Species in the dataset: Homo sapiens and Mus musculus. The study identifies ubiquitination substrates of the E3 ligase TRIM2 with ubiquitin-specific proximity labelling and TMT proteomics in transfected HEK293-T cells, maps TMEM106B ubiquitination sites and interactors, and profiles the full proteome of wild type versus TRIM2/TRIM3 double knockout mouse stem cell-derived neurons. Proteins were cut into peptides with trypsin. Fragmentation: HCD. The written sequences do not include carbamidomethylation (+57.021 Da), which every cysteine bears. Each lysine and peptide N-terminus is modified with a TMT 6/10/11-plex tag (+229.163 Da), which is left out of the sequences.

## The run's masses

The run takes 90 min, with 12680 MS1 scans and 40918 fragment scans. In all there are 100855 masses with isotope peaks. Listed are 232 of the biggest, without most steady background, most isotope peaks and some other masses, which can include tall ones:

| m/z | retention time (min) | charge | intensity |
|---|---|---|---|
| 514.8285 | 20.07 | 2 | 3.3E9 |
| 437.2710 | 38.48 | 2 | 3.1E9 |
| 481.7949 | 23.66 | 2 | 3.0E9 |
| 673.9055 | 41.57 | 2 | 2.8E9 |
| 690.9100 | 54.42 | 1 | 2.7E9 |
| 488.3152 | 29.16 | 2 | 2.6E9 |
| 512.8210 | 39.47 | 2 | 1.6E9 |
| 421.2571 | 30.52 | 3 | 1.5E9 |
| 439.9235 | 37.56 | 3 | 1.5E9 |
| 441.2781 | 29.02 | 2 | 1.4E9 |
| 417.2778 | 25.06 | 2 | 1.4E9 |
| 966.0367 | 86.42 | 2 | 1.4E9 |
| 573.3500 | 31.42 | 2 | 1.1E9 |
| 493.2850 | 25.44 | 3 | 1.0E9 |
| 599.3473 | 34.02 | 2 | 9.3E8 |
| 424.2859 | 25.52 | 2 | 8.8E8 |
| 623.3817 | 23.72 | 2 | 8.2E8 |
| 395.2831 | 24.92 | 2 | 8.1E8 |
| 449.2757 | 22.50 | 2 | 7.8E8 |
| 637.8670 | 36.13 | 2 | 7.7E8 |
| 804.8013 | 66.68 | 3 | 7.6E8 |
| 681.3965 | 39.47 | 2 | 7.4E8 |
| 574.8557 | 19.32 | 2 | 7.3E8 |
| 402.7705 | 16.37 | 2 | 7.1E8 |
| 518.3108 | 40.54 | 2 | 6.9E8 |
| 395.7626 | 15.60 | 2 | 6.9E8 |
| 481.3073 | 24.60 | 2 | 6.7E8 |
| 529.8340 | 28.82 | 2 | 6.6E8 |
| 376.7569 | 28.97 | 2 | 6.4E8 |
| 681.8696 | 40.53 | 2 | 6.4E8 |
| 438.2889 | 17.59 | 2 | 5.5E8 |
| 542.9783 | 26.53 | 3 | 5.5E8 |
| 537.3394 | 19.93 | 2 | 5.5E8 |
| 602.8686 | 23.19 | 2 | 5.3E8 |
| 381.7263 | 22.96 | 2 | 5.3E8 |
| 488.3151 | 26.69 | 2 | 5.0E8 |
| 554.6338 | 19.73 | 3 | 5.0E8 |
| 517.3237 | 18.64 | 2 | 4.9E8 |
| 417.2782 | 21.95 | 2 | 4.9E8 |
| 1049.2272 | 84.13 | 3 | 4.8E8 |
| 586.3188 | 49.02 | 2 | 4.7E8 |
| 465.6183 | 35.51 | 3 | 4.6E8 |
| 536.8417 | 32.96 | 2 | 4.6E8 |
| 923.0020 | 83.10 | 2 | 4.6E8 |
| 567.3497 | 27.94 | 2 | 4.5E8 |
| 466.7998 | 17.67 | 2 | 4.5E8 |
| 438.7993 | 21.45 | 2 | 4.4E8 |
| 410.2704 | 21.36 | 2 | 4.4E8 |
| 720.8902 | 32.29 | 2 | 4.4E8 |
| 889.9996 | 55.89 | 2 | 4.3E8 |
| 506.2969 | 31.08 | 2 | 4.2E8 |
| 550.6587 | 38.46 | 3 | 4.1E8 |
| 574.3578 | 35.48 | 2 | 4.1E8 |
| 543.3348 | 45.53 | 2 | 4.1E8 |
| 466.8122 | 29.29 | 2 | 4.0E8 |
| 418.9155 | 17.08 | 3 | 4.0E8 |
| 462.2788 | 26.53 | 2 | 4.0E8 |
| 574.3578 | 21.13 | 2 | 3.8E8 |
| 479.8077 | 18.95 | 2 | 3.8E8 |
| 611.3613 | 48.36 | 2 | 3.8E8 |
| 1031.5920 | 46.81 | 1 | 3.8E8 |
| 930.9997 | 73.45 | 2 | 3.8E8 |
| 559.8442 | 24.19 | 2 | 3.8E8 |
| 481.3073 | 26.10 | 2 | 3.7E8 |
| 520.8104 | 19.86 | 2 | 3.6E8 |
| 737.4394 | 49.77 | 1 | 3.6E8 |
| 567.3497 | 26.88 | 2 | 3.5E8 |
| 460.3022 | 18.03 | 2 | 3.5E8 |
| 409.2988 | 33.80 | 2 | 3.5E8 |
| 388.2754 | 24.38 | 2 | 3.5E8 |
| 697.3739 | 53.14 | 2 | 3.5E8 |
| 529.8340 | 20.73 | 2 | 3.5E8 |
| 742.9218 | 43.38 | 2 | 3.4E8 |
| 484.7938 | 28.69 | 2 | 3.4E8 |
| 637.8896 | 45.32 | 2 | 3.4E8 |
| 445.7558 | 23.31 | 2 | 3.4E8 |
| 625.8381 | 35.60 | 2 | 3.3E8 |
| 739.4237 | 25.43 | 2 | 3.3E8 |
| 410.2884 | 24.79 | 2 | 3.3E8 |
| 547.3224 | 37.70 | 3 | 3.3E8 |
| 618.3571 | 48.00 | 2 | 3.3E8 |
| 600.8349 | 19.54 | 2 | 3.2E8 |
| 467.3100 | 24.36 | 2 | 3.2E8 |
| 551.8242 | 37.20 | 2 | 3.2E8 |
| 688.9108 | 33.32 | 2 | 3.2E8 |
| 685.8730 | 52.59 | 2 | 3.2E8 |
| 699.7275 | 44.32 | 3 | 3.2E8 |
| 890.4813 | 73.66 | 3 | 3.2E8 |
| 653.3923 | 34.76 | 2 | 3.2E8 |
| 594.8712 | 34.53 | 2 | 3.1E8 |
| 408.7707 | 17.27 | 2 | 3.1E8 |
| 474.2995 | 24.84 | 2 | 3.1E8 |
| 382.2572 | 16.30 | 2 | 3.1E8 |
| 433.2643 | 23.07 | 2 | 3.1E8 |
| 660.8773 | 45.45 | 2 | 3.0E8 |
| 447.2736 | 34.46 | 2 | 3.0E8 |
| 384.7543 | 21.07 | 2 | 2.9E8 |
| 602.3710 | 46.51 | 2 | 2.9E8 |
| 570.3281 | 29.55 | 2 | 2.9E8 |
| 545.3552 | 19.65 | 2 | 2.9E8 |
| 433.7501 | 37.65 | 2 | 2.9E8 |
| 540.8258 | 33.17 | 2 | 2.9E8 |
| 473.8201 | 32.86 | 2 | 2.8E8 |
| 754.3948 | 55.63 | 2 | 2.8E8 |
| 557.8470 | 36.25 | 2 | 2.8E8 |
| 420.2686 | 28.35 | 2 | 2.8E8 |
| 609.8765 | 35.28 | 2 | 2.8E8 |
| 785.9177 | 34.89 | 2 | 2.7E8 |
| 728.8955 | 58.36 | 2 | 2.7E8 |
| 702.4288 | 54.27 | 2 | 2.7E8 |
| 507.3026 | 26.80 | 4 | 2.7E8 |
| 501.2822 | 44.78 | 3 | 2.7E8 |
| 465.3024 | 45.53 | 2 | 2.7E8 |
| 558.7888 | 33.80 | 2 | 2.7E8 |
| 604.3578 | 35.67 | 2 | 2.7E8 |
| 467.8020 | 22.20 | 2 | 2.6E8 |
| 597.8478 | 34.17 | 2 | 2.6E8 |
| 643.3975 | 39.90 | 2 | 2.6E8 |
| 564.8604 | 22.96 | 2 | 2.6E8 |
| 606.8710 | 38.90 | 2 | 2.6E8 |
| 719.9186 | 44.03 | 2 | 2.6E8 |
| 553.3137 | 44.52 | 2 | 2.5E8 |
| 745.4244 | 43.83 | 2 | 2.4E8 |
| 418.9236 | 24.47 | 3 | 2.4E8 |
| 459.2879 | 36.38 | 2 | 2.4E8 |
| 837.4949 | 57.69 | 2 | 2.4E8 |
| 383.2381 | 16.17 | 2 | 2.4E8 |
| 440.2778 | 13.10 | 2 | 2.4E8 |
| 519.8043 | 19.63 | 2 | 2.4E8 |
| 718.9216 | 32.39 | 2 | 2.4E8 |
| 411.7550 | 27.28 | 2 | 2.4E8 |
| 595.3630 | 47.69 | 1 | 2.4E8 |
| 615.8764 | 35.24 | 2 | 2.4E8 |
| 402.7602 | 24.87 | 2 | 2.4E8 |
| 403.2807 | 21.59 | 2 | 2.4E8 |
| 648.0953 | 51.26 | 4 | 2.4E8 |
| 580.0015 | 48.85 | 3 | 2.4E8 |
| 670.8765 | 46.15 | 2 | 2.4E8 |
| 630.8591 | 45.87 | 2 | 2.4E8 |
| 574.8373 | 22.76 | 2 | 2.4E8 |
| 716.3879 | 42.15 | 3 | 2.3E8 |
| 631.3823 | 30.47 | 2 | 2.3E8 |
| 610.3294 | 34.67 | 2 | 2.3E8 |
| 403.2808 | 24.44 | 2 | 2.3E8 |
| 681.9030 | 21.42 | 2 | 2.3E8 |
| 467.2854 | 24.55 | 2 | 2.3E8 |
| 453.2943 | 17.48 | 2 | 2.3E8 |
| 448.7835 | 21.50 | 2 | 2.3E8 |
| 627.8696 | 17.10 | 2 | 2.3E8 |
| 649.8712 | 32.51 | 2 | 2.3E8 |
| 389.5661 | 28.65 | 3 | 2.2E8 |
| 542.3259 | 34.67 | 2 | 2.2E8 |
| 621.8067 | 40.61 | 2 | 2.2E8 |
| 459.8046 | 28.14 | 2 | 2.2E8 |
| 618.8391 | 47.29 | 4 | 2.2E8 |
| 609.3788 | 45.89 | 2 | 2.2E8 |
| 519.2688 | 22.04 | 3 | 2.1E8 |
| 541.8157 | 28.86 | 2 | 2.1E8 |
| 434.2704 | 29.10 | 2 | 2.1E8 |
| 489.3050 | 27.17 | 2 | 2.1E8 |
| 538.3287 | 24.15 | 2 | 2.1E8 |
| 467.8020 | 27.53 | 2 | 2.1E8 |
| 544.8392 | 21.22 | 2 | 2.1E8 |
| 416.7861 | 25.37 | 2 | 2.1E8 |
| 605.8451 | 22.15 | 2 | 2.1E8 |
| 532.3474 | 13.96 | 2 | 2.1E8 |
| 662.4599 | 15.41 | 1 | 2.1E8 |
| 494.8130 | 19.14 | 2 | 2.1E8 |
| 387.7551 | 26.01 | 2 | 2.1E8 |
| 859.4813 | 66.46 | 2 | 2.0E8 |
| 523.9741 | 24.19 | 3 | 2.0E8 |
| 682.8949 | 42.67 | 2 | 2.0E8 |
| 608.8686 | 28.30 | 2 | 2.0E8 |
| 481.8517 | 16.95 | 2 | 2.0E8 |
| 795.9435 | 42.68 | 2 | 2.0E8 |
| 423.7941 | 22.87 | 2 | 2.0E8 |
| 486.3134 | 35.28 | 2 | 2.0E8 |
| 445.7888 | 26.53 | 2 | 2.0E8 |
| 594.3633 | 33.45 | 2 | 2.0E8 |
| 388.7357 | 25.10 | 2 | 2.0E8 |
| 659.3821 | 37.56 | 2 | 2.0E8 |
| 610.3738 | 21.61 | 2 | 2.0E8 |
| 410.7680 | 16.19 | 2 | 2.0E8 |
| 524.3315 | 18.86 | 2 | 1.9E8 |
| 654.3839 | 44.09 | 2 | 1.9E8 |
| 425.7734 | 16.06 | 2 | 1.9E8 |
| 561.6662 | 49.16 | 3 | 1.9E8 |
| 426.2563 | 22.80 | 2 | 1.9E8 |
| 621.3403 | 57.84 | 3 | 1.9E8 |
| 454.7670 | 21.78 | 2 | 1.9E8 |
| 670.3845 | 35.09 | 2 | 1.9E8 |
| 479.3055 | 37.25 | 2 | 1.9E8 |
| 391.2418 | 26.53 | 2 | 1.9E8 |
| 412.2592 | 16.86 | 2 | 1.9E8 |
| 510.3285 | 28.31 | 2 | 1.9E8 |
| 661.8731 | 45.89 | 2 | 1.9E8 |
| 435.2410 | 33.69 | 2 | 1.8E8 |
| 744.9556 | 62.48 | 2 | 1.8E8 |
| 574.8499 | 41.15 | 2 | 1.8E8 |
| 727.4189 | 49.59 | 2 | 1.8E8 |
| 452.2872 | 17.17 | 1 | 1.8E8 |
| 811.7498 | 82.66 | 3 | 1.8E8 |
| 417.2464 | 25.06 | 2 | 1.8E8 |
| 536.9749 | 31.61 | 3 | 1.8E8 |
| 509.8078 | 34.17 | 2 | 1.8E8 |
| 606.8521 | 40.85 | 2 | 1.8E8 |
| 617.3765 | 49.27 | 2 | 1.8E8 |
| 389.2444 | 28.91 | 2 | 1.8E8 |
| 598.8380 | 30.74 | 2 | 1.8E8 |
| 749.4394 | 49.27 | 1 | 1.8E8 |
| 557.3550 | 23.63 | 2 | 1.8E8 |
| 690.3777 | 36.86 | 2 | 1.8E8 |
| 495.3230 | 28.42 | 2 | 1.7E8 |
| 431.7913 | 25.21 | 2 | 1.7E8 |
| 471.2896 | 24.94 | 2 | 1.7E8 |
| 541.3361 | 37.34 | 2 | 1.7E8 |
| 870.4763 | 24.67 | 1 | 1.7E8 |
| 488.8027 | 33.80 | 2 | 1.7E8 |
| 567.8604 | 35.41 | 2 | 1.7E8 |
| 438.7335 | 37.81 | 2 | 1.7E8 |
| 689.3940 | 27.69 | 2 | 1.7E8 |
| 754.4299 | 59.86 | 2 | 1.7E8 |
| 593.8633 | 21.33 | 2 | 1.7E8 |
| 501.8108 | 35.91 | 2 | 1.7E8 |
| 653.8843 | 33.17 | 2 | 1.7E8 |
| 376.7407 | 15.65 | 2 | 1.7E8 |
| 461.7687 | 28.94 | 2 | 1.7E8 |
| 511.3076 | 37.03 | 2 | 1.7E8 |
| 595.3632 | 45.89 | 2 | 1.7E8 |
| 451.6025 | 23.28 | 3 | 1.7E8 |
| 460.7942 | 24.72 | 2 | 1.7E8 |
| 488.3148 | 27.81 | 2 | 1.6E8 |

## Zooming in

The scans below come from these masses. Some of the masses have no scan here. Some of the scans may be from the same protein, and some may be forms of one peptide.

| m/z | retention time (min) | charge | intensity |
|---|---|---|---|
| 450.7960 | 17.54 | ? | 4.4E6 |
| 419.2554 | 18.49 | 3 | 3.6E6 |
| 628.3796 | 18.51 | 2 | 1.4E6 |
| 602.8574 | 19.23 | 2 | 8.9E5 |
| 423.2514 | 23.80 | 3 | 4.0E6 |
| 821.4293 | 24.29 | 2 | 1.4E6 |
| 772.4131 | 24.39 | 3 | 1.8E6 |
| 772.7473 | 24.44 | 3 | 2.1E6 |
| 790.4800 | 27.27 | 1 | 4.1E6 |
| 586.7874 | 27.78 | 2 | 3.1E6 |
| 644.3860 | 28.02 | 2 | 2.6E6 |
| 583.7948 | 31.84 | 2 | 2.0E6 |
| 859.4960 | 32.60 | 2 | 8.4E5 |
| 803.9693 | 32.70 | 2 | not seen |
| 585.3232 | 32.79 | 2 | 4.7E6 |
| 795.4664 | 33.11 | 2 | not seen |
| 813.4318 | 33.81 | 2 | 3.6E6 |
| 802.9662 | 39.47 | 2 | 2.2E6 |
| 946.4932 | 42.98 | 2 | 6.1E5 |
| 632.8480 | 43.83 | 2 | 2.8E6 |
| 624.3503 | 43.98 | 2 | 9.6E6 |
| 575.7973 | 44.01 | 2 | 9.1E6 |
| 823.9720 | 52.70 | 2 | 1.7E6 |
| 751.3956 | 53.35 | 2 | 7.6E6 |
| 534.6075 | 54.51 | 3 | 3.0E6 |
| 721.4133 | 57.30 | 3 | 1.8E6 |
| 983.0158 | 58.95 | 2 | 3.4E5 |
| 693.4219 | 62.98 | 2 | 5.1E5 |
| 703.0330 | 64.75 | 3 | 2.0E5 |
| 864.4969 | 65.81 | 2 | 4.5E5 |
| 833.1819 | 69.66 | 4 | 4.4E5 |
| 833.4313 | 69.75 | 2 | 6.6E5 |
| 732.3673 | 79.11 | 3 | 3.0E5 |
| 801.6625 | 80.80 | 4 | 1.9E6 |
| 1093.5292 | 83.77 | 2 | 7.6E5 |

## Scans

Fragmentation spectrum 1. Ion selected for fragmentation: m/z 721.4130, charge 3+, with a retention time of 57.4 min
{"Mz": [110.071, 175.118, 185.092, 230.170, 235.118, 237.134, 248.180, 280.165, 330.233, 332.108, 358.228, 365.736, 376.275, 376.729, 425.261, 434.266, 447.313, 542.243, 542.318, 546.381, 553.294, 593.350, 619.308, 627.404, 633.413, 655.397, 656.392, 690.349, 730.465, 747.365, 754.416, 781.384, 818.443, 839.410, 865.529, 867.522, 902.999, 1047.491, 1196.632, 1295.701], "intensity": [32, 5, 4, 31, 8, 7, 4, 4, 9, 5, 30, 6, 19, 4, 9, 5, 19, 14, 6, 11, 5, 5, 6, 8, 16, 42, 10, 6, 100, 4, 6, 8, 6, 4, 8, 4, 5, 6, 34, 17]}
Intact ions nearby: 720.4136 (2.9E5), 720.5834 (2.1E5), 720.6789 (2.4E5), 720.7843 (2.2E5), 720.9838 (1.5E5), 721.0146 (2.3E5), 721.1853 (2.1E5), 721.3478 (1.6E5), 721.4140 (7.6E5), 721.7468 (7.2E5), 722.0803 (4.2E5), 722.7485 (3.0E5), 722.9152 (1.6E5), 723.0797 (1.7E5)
Ion assignments:
H immonium 110.071
int(PS) 185.092
whole tag 230.170
int(HP) 235.118
int(VH) 237.134
a1 330.233
int(SED) 332.108
b1 358.228
y5^2+ 365.736
y1 376.275
y6-18^2+ 425.261
y6^2+ 434.266
y2 447.313
int(PLSED) 542.243
b3 542.318
y3 546.381
a4 627.404
y4 633.413
b4 655.397
y5 730.465
y12^2+ 754.416
b6 865.529
y6 867.522
y15^2+ 902.999
b9 1196.632
b10 1295.701
Hits:
- QPSLPLSEDVHPSVAK, 99%

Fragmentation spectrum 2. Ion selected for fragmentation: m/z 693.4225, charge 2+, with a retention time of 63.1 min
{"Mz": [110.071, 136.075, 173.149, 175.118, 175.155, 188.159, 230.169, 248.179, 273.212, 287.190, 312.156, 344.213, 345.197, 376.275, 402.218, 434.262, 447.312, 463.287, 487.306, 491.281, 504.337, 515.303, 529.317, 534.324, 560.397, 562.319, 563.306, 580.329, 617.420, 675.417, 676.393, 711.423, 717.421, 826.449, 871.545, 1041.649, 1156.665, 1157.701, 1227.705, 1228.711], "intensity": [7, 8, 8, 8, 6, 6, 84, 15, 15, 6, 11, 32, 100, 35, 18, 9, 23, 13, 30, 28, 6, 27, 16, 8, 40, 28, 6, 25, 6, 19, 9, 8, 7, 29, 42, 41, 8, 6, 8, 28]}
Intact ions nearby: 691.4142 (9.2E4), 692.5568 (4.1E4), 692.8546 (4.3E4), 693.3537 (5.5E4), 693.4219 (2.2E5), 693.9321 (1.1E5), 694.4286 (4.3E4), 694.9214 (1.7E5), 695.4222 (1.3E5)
Ion assignments:
whole tag 230.169
int(PVD) 312.156
b1 345.197
y1 376.275
b2 402.218
y2 447.312
a3 487.306
b3 515.303
y3 560.397
y4 675.417
b5 711.423
b6 826.449
y6 871.545
y8 1041.649
Hits:
- N(deam)GLPVDIAK, 99%

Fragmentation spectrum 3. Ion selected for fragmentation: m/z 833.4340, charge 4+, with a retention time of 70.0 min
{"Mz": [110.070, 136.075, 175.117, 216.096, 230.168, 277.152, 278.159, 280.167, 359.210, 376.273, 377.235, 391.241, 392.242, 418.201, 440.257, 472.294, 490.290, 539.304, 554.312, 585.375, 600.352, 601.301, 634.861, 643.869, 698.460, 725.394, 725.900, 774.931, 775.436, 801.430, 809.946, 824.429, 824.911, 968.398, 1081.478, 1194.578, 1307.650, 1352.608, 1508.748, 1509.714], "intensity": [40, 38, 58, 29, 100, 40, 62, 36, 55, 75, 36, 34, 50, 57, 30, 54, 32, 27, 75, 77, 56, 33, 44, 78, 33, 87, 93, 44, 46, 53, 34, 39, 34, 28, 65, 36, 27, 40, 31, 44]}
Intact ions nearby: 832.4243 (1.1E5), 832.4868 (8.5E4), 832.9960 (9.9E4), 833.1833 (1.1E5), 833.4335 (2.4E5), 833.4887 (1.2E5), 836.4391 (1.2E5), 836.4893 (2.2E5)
Ion assignments:
H immonium 110.070
Y immonium 136.075
y1 175.117
whole tag 230.168
b7^2+ 600.352
y5 601.301
b8-18^2+ 634.861
b8^2+ 643.869
b9^2+ 725.394
b9^2+ M+1 725.900
b10^2+ 774.931
b10^2+ M+1 775.436
y12 1352.608
Hits:
- VKPEATDSYVSQLTAEADDHLQSPNR at M+1, 90%

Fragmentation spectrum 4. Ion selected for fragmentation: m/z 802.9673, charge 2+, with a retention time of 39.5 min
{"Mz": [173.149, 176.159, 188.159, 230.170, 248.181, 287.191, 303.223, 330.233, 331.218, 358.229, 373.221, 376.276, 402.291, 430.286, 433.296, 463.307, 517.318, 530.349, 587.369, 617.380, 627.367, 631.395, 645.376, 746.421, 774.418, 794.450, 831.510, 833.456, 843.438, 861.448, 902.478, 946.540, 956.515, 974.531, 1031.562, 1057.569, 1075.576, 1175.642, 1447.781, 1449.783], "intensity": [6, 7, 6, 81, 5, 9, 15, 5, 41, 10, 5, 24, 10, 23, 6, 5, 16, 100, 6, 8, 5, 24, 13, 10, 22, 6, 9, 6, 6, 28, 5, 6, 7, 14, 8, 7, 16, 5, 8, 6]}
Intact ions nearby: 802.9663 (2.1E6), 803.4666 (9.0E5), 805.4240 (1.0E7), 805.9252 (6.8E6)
Ion assignments:
whole tag 230.170
a1 303.223
b1 331.218
y1 376.276
a2 402.291
b2 430.286
y2 433.296
b3 517.318
y3 530.349
a4 617.380
b4-18 627.367
y4 631.395
b4 645.376
a5 746.421
b5 774.418
prec-17^2+ 794.450
y6 831.510
a6 833.456
b6-18 843.438
b6 861.448
a7 946.540
b7-18 956.515
b7 974.531
b8-18 1057.569
b8 1075.576
y9 1175.642
Hits:
- TVSQESLTPGK, 99%

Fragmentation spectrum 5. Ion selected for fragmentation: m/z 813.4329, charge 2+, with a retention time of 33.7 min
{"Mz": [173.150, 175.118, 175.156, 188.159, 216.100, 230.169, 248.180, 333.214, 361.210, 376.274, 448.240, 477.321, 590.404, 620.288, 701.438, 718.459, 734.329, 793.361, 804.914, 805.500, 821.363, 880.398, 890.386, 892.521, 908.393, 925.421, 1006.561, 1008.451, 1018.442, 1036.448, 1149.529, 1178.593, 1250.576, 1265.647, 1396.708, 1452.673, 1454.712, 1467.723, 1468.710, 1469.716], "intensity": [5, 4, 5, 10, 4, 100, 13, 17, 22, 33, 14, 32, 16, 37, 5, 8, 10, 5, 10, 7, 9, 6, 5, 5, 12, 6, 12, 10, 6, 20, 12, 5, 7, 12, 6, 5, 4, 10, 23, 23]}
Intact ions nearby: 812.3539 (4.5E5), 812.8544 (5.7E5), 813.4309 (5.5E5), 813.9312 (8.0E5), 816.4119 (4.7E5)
Ion assignments:
whole tag 230.169
a1 333.214
b1 361.210
y1 376.274
b2 448.240
y2 477.321
y3 590.404
b4 620.288
y4-17 701.438
y4 718.459
b5 734.329
prec-17^2+ 804.914
y5 805.500
b6 821.363
a7 880.398
b7-18 890.386
y6 892.521
b7 908.393
y7 1006.561
a8 1008.451
b8-18 1018.442
b8 1036.448
b9 1149.529
b10 1250.576
y10 1265.647
Hits:
- MSGDNSSQLTK, 99%

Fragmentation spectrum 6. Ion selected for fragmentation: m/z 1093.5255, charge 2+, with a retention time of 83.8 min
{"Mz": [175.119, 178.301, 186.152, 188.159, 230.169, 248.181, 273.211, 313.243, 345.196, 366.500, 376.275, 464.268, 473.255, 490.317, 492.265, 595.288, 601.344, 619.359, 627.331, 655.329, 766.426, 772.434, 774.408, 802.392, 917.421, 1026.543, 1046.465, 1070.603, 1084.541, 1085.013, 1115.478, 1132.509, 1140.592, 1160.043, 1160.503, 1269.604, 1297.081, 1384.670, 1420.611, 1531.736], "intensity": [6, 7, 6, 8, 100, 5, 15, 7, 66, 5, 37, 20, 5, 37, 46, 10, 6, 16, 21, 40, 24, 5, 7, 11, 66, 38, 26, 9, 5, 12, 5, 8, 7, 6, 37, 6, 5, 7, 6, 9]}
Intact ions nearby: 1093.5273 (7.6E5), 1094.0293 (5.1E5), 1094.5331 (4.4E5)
Ion assignments: none
Hits: unidentified

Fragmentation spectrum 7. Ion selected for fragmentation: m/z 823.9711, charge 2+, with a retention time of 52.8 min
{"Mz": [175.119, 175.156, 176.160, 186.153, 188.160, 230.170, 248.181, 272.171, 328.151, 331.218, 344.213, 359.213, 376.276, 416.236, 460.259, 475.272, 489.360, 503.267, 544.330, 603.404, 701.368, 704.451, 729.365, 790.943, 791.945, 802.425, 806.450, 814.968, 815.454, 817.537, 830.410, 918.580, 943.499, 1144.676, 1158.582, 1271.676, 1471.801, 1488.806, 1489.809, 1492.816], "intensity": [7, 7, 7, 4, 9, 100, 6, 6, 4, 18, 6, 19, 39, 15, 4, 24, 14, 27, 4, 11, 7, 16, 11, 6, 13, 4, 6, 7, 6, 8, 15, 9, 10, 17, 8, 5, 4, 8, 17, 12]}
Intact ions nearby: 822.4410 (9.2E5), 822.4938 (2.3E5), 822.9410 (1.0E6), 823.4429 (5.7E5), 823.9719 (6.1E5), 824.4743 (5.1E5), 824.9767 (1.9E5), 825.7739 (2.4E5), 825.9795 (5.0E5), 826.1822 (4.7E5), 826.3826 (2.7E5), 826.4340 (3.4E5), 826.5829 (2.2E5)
Ion assignments:
whole tag 230.170
int(PET) 328.151
a1 331.218
b1 359.213
y1 376.276
b2 416.236
a3 475.272
y2 489.360
b3 503.267
y3 603.404
a5 701.368
y4 704.451
b5 729.365
prec-18^2+ 814.968
prec-17^2+ 815.454
y5 817.537
b6 830.410
y6 918.580
b7 943.499
y8 1144.676
b9 1158.582
b10 1271.676
Hits:
- EGSPETLTNLK, 99%

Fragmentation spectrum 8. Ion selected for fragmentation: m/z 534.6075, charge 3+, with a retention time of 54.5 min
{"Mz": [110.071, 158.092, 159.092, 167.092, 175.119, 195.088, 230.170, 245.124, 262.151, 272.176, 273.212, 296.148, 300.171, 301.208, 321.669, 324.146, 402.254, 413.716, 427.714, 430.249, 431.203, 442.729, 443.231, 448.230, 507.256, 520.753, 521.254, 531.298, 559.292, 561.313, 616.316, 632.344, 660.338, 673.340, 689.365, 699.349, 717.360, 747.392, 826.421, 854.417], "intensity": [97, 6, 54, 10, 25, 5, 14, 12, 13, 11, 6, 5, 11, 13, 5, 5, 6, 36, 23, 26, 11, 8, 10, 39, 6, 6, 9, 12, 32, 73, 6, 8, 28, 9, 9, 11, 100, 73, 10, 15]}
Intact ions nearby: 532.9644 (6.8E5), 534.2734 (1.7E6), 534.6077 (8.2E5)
Ion assignments:
H immonium 110.071
y1-17 158.092
W immonium 159.092
int(GH-28) 167.092
y1 175.119
int(GH) 195.088
whole tag 230.170
y2-17 245.124
y2 262.151
int(WL-28) 272.176
a1 273.212
int(HW-28) 296.148
int(WL) 300.171
b1 301.208
int(HW) 324.146
a2 402.254
b6^2+ 427.714
b2 430.249
y3-17 431.203
y6^2+ 442.729
y6^2+ M+1 443.231
y3 448.230
b7^2+ 520.753
b7^2+ M+1 521.254
a3 531.298
b3 559.292
y4 561.313
a4 632.344
b4 660.338
a5 689.365
b5-18 699.349
b5 717.360
y5 747.392
a6 826.421
b6 854.417
Hits:
- AEETGHWLWSR at M+1, 90%

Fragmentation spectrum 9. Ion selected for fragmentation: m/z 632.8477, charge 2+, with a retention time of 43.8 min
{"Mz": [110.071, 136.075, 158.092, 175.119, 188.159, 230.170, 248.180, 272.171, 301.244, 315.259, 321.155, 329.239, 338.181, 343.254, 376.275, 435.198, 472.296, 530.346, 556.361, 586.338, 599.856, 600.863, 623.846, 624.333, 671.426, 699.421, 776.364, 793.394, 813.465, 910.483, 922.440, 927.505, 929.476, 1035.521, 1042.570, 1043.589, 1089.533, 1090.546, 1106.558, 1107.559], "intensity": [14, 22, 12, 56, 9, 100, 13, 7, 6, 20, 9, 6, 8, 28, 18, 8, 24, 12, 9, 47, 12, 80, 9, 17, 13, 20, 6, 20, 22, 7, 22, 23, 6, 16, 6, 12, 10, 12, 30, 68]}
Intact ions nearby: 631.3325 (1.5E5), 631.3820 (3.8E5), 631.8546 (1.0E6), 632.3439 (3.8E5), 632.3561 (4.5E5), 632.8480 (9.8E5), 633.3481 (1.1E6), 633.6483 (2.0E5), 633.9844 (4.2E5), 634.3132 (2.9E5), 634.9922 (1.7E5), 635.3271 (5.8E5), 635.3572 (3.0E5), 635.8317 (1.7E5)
Ion assignments:
Y immonium 136.075
y1-17 158.092
y1 175.119
whole tag 230.170
a1 315.259
y2-17 321.155
y2 338.181
b1 343.254
y3-17 435.198
b2 472.296
b3 586.338
prec-17^2+ 624.333
a4 671.426
b4 699.421
y6-17 776.364
y6 793.394
b5 813.465
b6-17 910.483
y7 922.440
b6 927.505
Hits:
- LENINNYR, 99%

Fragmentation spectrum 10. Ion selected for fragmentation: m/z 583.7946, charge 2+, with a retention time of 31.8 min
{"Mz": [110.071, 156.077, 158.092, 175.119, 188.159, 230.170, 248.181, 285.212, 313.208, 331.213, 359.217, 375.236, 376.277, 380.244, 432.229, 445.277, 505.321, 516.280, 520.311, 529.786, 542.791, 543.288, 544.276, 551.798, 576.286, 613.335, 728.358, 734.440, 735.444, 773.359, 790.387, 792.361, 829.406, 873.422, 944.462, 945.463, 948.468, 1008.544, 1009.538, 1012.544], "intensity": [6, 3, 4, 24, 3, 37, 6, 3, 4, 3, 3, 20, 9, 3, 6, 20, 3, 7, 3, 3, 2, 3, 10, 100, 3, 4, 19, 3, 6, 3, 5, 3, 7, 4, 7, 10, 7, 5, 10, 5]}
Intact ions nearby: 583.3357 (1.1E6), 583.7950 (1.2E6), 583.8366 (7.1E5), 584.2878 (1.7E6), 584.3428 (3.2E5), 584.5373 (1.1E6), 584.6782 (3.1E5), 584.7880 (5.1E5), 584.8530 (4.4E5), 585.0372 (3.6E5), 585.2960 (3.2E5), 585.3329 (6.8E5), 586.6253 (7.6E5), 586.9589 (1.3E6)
Ion assignments:
y1-17 158.092
y1 175.119
whole tag 230.170
y3 375.236
prec-64^2+ 551.798
b4-64 728.358
y6-17 773.359
y6 790.387
b4 792.361
b5-64 829.406
Hits:
- M(ox)WNDTVR, 99%

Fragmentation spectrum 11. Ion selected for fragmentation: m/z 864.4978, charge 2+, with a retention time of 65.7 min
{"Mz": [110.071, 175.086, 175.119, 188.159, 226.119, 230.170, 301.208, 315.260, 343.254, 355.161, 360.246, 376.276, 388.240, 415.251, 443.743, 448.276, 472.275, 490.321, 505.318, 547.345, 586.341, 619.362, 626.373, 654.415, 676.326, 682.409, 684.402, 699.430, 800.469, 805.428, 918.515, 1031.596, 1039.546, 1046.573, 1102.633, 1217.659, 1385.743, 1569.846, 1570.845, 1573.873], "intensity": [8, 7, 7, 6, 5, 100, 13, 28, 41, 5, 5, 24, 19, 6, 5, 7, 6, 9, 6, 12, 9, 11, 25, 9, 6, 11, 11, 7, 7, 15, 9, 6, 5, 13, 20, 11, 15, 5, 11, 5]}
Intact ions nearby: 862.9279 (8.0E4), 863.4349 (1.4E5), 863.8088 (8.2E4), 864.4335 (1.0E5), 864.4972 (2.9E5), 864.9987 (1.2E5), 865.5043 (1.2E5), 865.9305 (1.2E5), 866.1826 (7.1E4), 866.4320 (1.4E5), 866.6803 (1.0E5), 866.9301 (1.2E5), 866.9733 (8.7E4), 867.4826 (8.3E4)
Ion assignments:
whole tag 230.170
y1 376.276
b2 415.251
b3 472.275
y2 505.318
a5 654.415
b5 682.409
y5-18 800.469
b8 1039.546
y7 1046.573
Hits:
- GQGPLPMEAIEK, 90%

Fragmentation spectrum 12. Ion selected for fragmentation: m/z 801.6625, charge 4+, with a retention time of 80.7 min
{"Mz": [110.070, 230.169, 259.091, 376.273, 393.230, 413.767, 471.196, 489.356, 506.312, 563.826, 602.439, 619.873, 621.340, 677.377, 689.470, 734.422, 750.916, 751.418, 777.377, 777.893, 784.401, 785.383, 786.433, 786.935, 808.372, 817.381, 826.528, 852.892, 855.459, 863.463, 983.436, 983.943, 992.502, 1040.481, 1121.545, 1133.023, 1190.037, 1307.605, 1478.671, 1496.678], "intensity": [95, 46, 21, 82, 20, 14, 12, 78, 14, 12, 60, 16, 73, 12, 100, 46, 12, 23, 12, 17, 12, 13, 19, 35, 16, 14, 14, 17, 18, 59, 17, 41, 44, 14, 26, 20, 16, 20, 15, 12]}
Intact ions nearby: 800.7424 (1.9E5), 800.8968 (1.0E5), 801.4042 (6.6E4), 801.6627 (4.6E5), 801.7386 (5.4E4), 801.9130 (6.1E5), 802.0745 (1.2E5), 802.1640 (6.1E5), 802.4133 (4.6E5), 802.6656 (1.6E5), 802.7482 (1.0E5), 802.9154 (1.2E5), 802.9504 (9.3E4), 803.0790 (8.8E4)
Ion assignments:
H immonium 110.070
whole tag 230.169
int(EE) 259.091
y1 376.273
b1 393.230
y5^2+ 413.767
int(HAFD) 471.196
y2 489.356
b2 506.312
y3 602.439
y9^2+ 619.873
b3 621.340
y10^2+ 677.377
y4 689.470
b4 734.422
y11^2+ 750.916
y12^2+ 786.433
y12^2+ M+1 786.935
y5 826.528
b5 863.463
b15^2+ 983.436
b6 992.502
b7 1121.545
b9 1307.605
Hits:
- YLDLEEEADSTHAFDLGQNHSIIK, 99%

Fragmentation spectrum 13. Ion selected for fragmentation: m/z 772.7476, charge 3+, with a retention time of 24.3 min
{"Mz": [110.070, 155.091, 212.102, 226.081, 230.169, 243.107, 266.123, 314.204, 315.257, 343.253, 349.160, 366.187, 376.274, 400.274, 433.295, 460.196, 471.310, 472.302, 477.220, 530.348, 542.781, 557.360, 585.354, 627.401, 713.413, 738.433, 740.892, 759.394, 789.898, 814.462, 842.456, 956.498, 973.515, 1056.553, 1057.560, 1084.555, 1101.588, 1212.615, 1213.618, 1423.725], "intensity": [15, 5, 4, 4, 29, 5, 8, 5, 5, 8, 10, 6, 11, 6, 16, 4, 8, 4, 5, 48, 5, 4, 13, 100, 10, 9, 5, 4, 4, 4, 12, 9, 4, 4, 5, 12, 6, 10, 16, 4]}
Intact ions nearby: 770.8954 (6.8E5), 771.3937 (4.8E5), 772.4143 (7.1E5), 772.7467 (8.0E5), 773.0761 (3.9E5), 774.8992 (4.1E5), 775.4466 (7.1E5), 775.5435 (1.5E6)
Ion assignments:
H immonium 110.070
int(PN) 212.102
whole tag 230.169
int(NQ) 243.107
int(HQ) 266.123
y4^2+ 314.204
a1 315.257
b1 343.253
int(PNH) 349.160
y1 376.274
b2 400.274
y2 433.295
b3 471.310
int(QPNH) 477.220
y3 530.348
a4 557.360
b4 585.354
y4 627.401
b5 713.413
y5-17 738.433
a6 814.462
b6 842.456
b7 956.498
a8 1056.553
a8 M+1 1057.560
b8 1084.555
b9 1212.615
b9 M+1 1213.618
Hits:
- LGANQENQQPNHQPPGK at M+1, 99%

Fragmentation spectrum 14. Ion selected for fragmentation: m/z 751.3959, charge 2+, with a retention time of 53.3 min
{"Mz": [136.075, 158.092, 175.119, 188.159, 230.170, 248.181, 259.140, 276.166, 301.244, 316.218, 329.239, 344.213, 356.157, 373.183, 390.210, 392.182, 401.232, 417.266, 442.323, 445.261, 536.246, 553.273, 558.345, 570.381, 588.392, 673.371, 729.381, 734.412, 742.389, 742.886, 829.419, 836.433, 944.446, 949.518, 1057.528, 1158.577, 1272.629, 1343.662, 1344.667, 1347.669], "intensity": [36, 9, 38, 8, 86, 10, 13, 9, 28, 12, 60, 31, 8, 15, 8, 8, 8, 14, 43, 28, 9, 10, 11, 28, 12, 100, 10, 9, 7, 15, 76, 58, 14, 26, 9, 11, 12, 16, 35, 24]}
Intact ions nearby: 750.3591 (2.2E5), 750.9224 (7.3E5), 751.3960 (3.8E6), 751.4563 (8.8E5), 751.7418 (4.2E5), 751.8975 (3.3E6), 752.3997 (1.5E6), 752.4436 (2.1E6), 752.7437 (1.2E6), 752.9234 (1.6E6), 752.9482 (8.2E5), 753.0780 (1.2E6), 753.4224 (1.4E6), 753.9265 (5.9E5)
Ion assignments:
Y immonium 136.075
y1-17 158.092
y1 175.119
whole tag 230.170
y2-17 259.140
y2 276.166
a1 316.218
b1 344.213
y3-17 373.183
y3 390.210
int(IDY) 392.182
a2 417.266
b2 445.261
y4-17 536.246
y4 553.273
b3 558.345
b4 673.371
prec-18^2+ 742.389
prec-17^2+ 742.886
y6 829.419
b5 836.433
y7 944.446
b6 949.518
y8 1057.528
y9 1158.577
Hits:
- NTIDYIYNTR, 99%

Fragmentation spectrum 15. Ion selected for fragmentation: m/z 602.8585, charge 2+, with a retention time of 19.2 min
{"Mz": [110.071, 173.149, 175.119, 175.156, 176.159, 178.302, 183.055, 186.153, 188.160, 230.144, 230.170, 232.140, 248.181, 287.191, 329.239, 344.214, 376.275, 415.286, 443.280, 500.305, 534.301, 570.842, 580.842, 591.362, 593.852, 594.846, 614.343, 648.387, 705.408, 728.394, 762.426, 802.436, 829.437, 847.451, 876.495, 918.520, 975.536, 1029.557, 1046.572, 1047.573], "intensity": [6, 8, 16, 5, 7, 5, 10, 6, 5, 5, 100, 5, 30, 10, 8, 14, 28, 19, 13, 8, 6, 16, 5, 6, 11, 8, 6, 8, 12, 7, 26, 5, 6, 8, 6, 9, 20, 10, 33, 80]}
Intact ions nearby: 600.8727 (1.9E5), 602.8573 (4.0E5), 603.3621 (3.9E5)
Ion assignments:
whole tag 230.170
b1 287.191
b2 344.214
y1 376.275
a3 415.286
b3 443.280
b4 500.305
y4 591.362
prec-18^2+ 593.852
b6 614.343
y5 648.387
y6 705.408
b8 728.394
y7 762.426
b9 829.437
y9 918.520
Hits:
- GGVGGGGGTK, 99%

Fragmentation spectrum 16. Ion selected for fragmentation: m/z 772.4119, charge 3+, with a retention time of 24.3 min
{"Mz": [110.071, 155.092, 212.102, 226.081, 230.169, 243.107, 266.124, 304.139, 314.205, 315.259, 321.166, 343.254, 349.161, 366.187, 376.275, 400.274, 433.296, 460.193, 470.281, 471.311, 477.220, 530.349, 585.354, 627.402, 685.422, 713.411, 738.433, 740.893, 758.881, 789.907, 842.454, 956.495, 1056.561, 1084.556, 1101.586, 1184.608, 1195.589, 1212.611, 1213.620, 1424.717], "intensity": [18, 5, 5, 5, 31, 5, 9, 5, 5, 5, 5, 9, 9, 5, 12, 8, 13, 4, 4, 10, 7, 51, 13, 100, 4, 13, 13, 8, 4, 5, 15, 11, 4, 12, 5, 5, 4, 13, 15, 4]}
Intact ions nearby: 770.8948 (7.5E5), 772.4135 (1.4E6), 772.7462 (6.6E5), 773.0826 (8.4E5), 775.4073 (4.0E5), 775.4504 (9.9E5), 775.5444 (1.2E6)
Ion assignments:
H immonium 110.071
int(PN) 212.102
whole tag 230.169
int(NQ) 243.107
int(HQ) 266.124
y4^2+ 314.205
a1 315.259
b1 343.254
int(PNH) 349.161
y1 376.275
b2 400.274
y2 433.296
b3 471.311
int(QPNH) 477.220
y3 530.349
b4 585.354
y4 627.402
a5 685.422
b5 713.411
y5-17 738.433
b6 842.454
b7 956.495
a8 1056.561
b8 1084.556
b9-17 1195.589
b9 1212.611
b9 M+1 1213.620
Hits:
- LGANQENQQPNHQPPGK, 99%

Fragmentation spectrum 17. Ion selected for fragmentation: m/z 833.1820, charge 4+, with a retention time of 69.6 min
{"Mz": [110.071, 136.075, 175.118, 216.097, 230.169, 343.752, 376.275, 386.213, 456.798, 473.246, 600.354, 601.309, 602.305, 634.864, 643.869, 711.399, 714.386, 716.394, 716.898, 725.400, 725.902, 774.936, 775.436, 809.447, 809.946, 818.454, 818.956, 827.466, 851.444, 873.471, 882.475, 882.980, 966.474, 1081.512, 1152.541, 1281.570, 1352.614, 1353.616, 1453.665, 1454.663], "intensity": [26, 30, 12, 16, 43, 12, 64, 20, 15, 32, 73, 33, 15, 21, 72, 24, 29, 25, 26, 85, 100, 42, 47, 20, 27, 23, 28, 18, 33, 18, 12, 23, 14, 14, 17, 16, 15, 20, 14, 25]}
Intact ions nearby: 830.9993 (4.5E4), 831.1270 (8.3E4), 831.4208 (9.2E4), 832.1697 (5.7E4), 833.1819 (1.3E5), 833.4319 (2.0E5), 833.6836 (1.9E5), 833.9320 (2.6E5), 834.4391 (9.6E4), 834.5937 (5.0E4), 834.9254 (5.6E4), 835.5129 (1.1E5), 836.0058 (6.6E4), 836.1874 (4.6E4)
Ion assignments:
H immonium 110.071
Y immonium 136.075
y1 175.118
int(SQ) 216.097
whole tag 230.169
b2^2+ 343.752
y3 386.213
b4^2+ 456.798
y4 473.246
b7^2+ 600.354
y5 601.309
b8-18^2+ 634.864
b8^2+ 643.869
y6 714.386
b9-18^2+ 716.394
b9-18^2+ M+1 716.898
b9^2+ 725.400
b9^2+ M+1 725.902
b10^2+ 774.936
b10^2+ M+1 775.436
b11-18^2+ 809.447
b11-17^2+ 809.946
b11^2+ 818.454
b11^2+ M+1 818.956
y7 851.444
b12-18^2+ 873.471
b12^2+ 882.475
b12^2+ M+1 882.980
y8 966.474
y10 1152.541
y11 1281.570
y12 1352.614
y12 M+1 1353.616
y13 1453.665
Hits:
- VKPEATDSYVSQLTAEADDHLQSPNR, 99%

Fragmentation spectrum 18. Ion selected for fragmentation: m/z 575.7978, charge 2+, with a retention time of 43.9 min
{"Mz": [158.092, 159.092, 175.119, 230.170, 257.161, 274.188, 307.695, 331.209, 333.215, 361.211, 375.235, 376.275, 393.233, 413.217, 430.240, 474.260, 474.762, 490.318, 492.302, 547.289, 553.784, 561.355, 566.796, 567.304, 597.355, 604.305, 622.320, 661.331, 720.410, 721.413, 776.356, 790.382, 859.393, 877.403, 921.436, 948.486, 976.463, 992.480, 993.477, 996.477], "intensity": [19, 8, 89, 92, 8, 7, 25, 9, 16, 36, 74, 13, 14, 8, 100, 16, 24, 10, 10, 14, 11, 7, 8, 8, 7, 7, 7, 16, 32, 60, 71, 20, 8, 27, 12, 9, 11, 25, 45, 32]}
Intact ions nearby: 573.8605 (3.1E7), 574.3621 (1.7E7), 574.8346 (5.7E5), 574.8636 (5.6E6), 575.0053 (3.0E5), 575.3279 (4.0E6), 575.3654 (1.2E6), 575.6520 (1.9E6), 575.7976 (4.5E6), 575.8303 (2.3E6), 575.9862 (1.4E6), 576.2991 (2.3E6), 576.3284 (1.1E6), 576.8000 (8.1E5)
Relative to scan 10, this peptide measures about 15.99 Da lighter. Recurring here: scan 10's y1, y3 and y6. Shifted by that mass: that scan's b4 to 776.356.
Ion assignments:
y1-17 158.092
W immonium 159.092
y1 175.119
whole tag 230.170
y2-17 257.161
y2 274.188
a1 333.215
b1 361.211
y3 375.235
b2 547.289
prec-18^2+ 566.796
y5 604.305
b3 661.331
b4 776.356
y6 790.382
b5-18 859.393
b5 877.403
b6 976.463
Hits:
- MWNDTVR, 99%

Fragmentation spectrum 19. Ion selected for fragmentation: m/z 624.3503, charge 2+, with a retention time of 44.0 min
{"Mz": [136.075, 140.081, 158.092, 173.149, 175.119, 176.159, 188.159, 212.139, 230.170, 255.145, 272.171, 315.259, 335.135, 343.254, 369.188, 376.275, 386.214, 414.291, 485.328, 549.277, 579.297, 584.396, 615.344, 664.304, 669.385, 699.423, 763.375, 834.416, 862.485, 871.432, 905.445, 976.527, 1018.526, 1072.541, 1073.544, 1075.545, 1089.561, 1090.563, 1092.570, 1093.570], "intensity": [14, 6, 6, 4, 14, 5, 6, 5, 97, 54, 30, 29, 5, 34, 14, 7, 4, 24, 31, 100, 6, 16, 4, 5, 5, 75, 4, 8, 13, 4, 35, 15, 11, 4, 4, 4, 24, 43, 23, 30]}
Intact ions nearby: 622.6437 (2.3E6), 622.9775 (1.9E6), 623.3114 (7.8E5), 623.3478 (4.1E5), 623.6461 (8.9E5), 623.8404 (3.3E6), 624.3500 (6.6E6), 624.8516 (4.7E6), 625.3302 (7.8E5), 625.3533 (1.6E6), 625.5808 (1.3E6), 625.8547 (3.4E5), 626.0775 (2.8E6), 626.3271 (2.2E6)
Ion assignments:
Y immonium 136.075
y1-17 158.092
y1 175.119
whole tag 230.170
y2-17 255.145
y2 272.171
a1 315.259
b1 343.254
y3-17 369.188
y3 386.214
b2 414.291
b3 485.328
y4 549.277
b4 584.396
prec-18^2+ 615.344
y5 664.304
b5 699.423
y6 763.375
y7 834.416
b6 862.485
y8 905.445
b7 976.527
Hits:
- IAAVDYNPR, 99%

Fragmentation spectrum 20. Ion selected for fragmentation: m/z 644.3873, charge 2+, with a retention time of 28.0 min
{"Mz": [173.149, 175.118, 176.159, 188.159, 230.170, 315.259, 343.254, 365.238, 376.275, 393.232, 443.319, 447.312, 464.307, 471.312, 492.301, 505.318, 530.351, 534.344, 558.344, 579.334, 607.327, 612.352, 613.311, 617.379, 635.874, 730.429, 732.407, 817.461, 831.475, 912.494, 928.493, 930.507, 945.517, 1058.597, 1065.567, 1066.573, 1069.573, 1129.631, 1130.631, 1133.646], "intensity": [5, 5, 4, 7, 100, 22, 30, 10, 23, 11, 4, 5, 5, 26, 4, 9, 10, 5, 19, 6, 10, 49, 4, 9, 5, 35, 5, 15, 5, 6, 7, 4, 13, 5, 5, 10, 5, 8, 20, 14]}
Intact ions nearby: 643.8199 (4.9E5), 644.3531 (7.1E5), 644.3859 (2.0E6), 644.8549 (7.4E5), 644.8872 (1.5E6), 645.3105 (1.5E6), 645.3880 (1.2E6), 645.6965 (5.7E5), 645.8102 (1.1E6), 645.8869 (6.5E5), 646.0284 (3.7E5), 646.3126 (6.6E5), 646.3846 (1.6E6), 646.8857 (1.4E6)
Ion assignments:
whole tag 230.170
a1 315.259
b1 343.254
y1 376.275
a2 443.319
b2 471.312
y2 505.318
a3 530.351
b3 558.344
prec-17^2+ 635.874
y4 730.429
y5 817.461
b6 912.494
y6-17 928.493
y6 945.517
Hits:
- IQSPQEK, 99%

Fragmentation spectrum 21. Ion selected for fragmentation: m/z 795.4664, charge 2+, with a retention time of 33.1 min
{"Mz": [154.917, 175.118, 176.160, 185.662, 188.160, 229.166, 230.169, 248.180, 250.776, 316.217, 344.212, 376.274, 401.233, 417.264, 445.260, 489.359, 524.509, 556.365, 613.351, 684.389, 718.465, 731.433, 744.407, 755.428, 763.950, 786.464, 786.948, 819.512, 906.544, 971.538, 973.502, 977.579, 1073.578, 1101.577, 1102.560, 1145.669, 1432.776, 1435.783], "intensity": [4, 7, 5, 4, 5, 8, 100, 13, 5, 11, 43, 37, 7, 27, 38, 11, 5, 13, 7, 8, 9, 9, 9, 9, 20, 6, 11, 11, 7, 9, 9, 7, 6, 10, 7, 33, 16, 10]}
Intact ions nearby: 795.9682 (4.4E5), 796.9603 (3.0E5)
Ion assignments:
whole tag 230.169
a1 316.217
b1 344.212
y1 376.274
a2 417.264
b2 445.260
y2 489.359
b4 613.351
b5 684.389
y4 718.465
prec-18^2+ 786.464
prec-17^2+ 786.948
y5 819.512
y6 906.544
y7 977.579
a9 1073.578
b9 1101.577
y9 1145.669
Hits:
- NTPAASTTQLK, 99%

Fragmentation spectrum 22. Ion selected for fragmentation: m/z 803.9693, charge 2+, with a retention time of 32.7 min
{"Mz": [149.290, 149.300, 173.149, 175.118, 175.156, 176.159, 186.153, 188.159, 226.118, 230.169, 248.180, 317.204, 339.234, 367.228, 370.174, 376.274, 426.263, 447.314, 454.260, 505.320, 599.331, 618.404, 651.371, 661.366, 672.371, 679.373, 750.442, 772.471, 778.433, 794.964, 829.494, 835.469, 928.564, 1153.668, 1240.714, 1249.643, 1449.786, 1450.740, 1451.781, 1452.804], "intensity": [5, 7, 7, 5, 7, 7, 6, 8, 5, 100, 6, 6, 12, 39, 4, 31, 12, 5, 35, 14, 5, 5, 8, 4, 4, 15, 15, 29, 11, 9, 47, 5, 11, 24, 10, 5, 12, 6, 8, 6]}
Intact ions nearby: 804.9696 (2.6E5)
Ion assignments:
int(PQ) 226.118
whole tag 230.169
a1 339.234
b1 367.228
y1 376.274
a2 426.263
b2 454.260
y2 505.320
y3 618.404
b4-18 661.366
b4 679.373
a5 750.442
y5 772.471
b5 778.433
prec-18^2+ 794.964
y6 829.494
b6 835.469
y7 928.564
y9 1153.668
y10 1240.714
Hits:
- HSPQVGPGLEK, 99%

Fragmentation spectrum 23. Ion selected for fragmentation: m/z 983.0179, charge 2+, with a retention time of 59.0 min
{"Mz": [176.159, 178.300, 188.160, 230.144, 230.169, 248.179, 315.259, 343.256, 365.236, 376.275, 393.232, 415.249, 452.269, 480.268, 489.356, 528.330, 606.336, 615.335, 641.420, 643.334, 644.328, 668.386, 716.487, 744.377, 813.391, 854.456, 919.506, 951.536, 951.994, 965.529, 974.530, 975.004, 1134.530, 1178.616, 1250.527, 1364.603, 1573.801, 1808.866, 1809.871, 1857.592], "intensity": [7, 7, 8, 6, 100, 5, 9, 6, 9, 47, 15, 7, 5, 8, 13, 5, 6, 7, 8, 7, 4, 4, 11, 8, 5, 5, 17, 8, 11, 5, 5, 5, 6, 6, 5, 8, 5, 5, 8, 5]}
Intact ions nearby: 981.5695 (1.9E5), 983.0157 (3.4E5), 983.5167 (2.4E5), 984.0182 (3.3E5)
Ion assignments:
whole tag 230.169
a1 365.236
y1 376.275
b1 393.232
a2 452.269
b2 480.268
y2 489.356
a3 615.335
b3 643.334
y4 716.487
b4 744.377
b5-18 813.391
b8 1134.530
Hits:
- YSYTSTSDDNLLK, 99%

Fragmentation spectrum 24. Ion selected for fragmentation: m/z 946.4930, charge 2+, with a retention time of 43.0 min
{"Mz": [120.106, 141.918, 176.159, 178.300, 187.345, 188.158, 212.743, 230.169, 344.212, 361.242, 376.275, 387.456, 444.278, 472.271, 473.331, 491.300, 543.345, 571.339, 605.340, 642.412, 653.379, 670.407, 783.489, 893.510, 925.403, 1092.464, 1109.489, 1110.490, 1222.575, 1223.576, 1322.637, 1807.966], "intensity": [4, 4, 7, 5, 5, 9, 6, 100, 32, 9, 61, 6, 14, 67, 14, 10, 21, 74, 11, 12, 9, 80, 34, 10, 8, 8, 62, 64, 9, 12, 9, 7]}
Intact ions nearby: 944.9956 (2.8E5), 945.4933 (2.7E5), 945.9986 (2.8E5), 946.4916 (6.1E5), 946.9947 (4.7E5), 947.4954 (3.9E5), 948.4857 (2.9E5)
Ion assignments:
whole tag 230.169
b1 344.212
y1 376.275
a2 444.278
b2 472.271
y2 491.300
a3 543.345
b3 571.339
y3 605.340
a4 642.412
b4-17 653.379
b4 670.407
b5 783.489
y5 925.403
y7-17 1092.464
y7 1109.489
y7 M+1 1110.490
y8 1222.575
y8 M+1 1223.576
Hits:
- NQVVIPSCCNDK, 99%

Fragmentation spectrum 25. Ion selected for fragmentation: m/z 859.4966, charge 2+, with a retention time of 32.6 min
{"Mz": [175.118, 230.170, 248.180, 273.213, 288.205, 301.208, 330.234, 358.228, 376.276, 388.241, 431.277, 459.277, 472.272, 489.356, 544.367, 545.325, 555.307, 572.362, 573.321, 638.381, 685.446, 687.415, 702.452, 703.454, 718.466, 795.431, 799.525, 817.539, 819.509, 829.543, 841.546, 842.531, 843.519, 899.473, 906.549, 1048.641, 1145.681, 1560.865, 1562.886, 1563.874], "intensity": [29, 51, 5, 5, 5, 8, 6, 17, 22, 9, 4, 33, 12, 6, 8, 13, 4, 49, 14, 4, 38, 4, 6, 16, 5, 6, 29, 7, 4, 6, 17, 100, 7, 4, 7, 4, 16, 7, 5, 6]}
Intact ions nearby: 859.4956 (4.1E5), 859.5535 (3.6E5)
Relative to scan 21, the neutral mass is about 128.06 Da heavier. The peaks in common include scan 21's y1, y2, y4, y5, y6 and y9. Moved by the same mass: that scan's b1 to 472.272 (b2 here), b2 to 573.321 (b3 here).
Ion assignments:
whole tag 230.170
a1 330.234
b1 358.228
y1 376.276
b2 472.272
y2 489.356
a3 545.325
b3-18 555.307
b3 573.321
y4 718.466
b6-17 795.431
y5 819.509
b7 899.473
y6 906.549
y9 1145.681
Hits:
- QNTPAASTTQLK, 99%

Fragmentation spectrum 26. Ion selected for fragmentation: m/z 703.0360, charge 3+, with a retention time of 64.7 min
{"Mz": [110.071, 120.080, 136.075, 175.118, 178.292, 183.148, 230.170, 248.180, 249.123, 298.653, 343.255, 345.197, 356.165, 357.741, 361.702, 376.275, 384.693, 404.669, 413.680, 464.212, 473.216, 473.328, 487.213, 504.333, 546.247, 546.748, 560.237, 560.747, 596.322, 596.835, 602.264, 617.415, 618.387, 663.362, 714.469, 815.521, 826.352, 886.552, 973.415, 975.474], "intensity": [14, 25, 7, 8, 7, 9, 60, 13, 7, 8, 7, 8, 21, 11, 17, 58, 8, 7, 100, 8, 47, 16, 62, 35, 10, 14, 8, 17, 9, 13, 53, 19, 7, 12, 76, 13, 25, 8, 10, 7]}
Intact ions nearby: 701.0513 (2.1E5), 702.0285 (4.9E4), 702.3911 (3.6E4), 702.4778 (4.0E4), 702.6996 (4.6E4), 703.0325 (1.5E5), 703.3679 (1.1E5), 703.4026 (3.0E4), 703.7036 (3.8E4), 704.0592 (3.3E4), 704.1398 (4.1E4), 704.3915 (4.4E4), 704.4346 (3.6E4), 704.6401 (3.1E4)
Ion assignments:
H immonium 110.071
F immonium 120.080
whole tag 230.170
int(FT) 249.123
b3^2+ 298.653
b1 345.197
b4^2+ 356.165
y4^2+ 357.741
y1 376.275
b5-18^2+ 404.669
b5^2+ 413.680
b6^2+ 487.213
y2 504.333
b7^2+ 560.747
b8-18^2+ 602.264
y3 617.415
y4 714.469
y5 815.521
b5 826.352
y6 886.552
b6 973.415
Hits:
- DNHDDFFTATPLQK, 99%

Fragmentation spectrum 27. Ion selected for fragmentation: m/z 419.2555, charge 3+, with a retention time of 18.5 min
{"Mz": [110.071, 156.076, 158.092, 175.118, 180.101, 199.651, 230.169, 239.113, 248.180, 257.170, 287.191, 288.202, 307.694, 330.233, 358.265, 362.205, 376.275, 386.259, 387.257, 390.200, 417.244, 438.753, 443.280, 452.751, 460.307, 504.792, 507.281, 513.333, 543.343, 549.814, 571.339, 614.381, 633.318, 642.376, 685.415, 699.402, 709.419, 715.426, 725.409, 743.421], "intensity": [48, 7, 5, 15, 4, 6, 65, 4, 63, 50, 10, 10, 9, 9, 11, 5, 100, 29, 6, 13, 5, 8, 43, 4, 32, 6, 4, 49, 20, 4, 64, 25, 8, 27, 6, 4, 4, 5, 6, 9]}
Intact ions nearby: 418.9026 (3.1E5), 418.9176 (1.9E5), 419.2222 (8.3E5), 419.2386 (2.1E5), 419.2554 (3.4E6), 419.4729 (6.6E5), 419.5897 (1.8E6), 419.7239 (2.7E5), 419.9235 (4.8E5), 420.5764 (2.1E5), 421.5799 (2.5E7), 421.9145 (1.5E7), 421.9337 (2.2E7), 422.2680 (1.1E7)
Ion assignments:
H immonium 110.071
whole tag 230.169
int(TH) 239.113
y2^2+ 257.170
b1 287.191
y3^2+ 307.694
a2 358.265
y1 376.275
b2 386.259
b3 443.280
y2 513.333
a4 543.343
b4 571.339
y3 614.381
b5 642.376
y4 685.415
a6 715.426
b6-18 725.409
b6 743.421
Hits:
- GVGQATHK, 99%

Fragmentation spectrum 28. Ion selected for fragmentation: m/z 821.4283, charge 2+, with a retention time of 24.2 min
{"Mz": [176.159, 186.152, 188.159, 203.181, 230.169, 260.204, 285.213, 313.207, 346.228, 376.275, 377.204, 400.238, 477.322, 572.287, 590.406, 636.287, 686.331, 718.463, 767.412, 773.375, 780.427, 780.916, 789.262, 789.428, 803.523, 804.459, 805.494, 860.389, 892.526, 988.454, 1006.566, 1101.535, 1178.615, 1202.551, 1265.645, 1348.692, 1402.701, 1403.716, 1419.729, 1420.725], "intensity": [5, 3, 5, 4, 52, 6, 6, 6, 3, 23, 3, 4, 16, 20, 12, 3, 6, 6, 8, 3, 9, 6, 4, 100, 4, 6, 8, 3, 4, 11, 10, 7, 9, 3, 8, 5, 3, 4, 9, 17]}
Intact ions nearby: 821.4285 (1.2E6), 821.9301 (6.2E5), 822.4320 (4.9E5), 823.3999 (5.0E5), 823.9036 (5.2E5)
Against scan 5, this peptide measures about 15.99 Da heavier. Recurring here: that scan's y1, y2, y3, y4, y5, y6, y7 and y10. Moved by the same mass: that scan's b1 to 377.204, b4 to 636.287.
Ion assignments:
whole tag 230.169
y1 376.275
b1 377.204
b2-64 400.238
y2 477.322
b4-64 572.287
y3 590.406
b4 636.287
b5-64 686.331
y4 718.463
prec-64^2+ 789.428
y5 805.494
b7-64 860.389
y6 892.526
b8-64 988.454
y7 1006.566
b9-64 1101.535
y9 1178.615
y10 1265.645
Hits:
- M(ox)SGDNSSQLTK, 99%

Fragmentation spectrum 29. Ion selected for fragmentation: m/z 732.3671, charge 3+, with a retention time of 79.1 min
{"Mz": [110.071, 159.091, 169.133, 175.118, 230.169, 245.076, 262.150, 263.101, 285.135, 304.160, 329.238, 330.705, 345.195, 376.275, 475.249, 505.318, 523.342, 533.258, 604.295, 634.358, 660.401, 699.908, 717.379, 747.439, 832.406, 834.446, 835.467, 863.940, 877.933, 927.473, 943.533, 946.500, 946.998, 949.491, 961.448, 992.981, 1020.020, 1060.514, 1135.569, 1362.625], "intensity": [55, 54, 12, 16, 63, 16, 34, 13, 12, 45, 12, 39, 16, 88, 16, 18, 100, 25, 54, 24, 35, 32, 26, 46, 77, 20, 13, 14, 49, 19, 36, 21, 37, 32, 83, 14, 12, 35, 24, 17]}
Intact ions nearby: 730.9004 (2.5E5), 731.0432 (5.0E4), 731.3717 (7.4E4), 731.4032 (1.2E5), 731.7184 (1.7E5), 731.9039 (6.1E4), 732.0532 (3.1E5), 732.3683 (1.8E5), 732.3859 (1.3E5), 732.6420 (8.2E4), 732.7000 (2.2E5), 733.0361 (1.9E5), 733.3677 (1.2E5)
Ion assignments:
H immonium 110.071
W immonium 159.091
whole tag 230.169
int(DE) 245.076
int(HF) 285.135
y3^2+ 330.705
b1 345.195
y1 376.275
y6^2+ 475.249
y2 523.342
b3 533.258
b4 604.295
y3 660.401
b5 717.379
y4 747.439
b6 832.406
y6 949.491
b7 961.448
b8 1060.514
y7 1135.569
Hits:
- DGMALDEVWDSSHFK, 99%

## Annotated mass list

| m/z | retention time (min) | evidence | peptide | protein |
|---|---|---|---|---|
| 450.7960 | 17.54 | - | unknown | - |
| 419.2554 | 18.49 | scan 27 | GVGQATHK | Kif20a |
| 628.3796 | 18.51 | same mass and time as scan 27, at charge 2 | GVGQATHK | Kif20a |
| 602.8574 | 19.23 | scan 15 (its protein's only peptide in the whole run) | GGVGGGGGTK | Mtmr12 (rests on one peptide) |
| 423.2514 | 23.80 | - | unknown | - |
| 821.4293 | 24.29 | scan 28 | M(ox)SGDNSSQLTK | Clip1 |
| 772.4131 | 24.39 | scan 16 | LGANQENQQPNHQPPGK | Kif20a |
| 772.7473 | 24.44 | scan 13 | LGANQENQQPNHQPPGK at M+1 | Kif20a |
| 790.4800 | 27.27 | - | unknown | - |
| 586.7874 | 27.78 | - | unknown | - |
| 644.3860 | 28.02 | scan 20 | IQSPQEK | Gga2 |
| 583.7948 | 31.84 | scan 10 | M(ox)WNDTVR | Adgrl2 (or a close relative) |
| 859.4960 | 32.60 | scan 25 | QNTPAASTTQLK | Cc2d1a |
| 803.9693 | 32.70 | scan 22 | HSPQVGPGLEK | Kif20a |
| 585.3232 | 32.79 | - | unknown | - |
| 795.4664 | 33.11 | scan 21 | NTPAASTTQLK | Cc2d1a |
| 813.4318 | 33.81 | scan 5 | MSGDNSSQLTK | Clip1 |
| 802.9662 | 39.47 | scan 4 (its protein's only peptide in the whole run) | TVSQESLTPGK | Nexn (rests on one peptide) |
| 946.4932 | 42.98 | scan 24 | NQVVIPSCCNDK | Gga2 |
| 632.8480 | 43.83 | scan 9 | LENINNYR | Adgrl2 |
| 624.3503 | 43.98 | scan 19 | IAAVDYNPR | Adgrl2 (or a close relative) |
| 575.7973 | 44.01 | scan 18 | MWNDTVR | Adgrl2 (or a close relative) |
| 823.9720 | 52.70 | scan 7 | EGSPETLTNLK | Hacd3 |
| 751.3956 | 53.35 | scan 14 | NTIDYIYNTR | Adgrl2 |
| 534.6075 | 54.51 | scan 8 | AEETGHWLWSR at M+1 | Plxnb2 |
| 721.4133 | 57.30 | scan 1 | QPSLPLSEDVHPSVAK | Bag5 |
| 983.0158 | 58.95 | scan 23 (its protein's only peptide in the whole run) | YSYTSTSDDNLLK | Kctd13 (rests on one peptide) |
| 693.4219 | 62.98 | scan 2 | N(deam)GLPVDIAK | Cc2d1a |
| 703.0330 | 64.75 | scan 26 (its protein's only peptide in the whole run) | DNHDDFFTATPLQK | Mis18bp1 (rests on one peptide) |
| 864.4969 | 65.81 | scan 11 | GQGPLPMEAIEK | Cc2d1a |
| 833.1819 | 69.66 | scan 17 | VKPEATDSYVSQLTAEADDHLQSPNR | Adgrl2 |
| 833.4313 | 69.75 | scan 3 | VKPEATDSYVSQLTAEADDHLQSPNR at M+1 | Adgrl2 |
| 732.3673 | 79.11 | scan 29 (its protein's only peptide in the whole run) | DGMALDEVWDSSHFK | Obsl1 (rests on one peptide) |
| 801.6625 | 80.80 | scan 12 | YLDLEEEADSTHAFDLGQNHSIIK | Bag5 |
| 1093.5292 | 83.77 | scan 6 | unknown | - |

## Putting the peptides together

- Scans 1 and 12: 2 peptides of BAG family molecular chaperone regulator 5 (Bag5, Q8CI32). These scans cover residues 170-185 and 255-278 of its 447 residues.
- Scans 2, 11, 21 and 25: 4 peptides of Coiled-coil and C2 domain-containing protein 1A (Cc2d1a, Q8K1A6). These scans cover residues 64-75, 446-457 and 532-540 of its 943 residues.
- Scans 3, 9, 10, 14, 17, 18 and 19: 5 peptides of Adhesion G protein-coupled receptor L2 (Adgrl2, Q8JZZ7). These scans cover residues 342-351, 369-377, 1034-1041, 1167-1173 and 1371-1396 of its 1487 residues. 2 of the peptides could also come from a close relative.
- Scans 13, 16, 22 and 27: 3 peptides of Kinesin-like protein KIF20A (Kif20a, P97329). These scans cover residues 112-119, 526-536 and 828-844 of its 887 residues.
- Scans 20 and 24: 2 peptides of ADP-ribosylation factor-binding protein GGA2 (Gga2, Q6P5E6). These scans cover residues 74-80 and 376-387 of its 603 residues.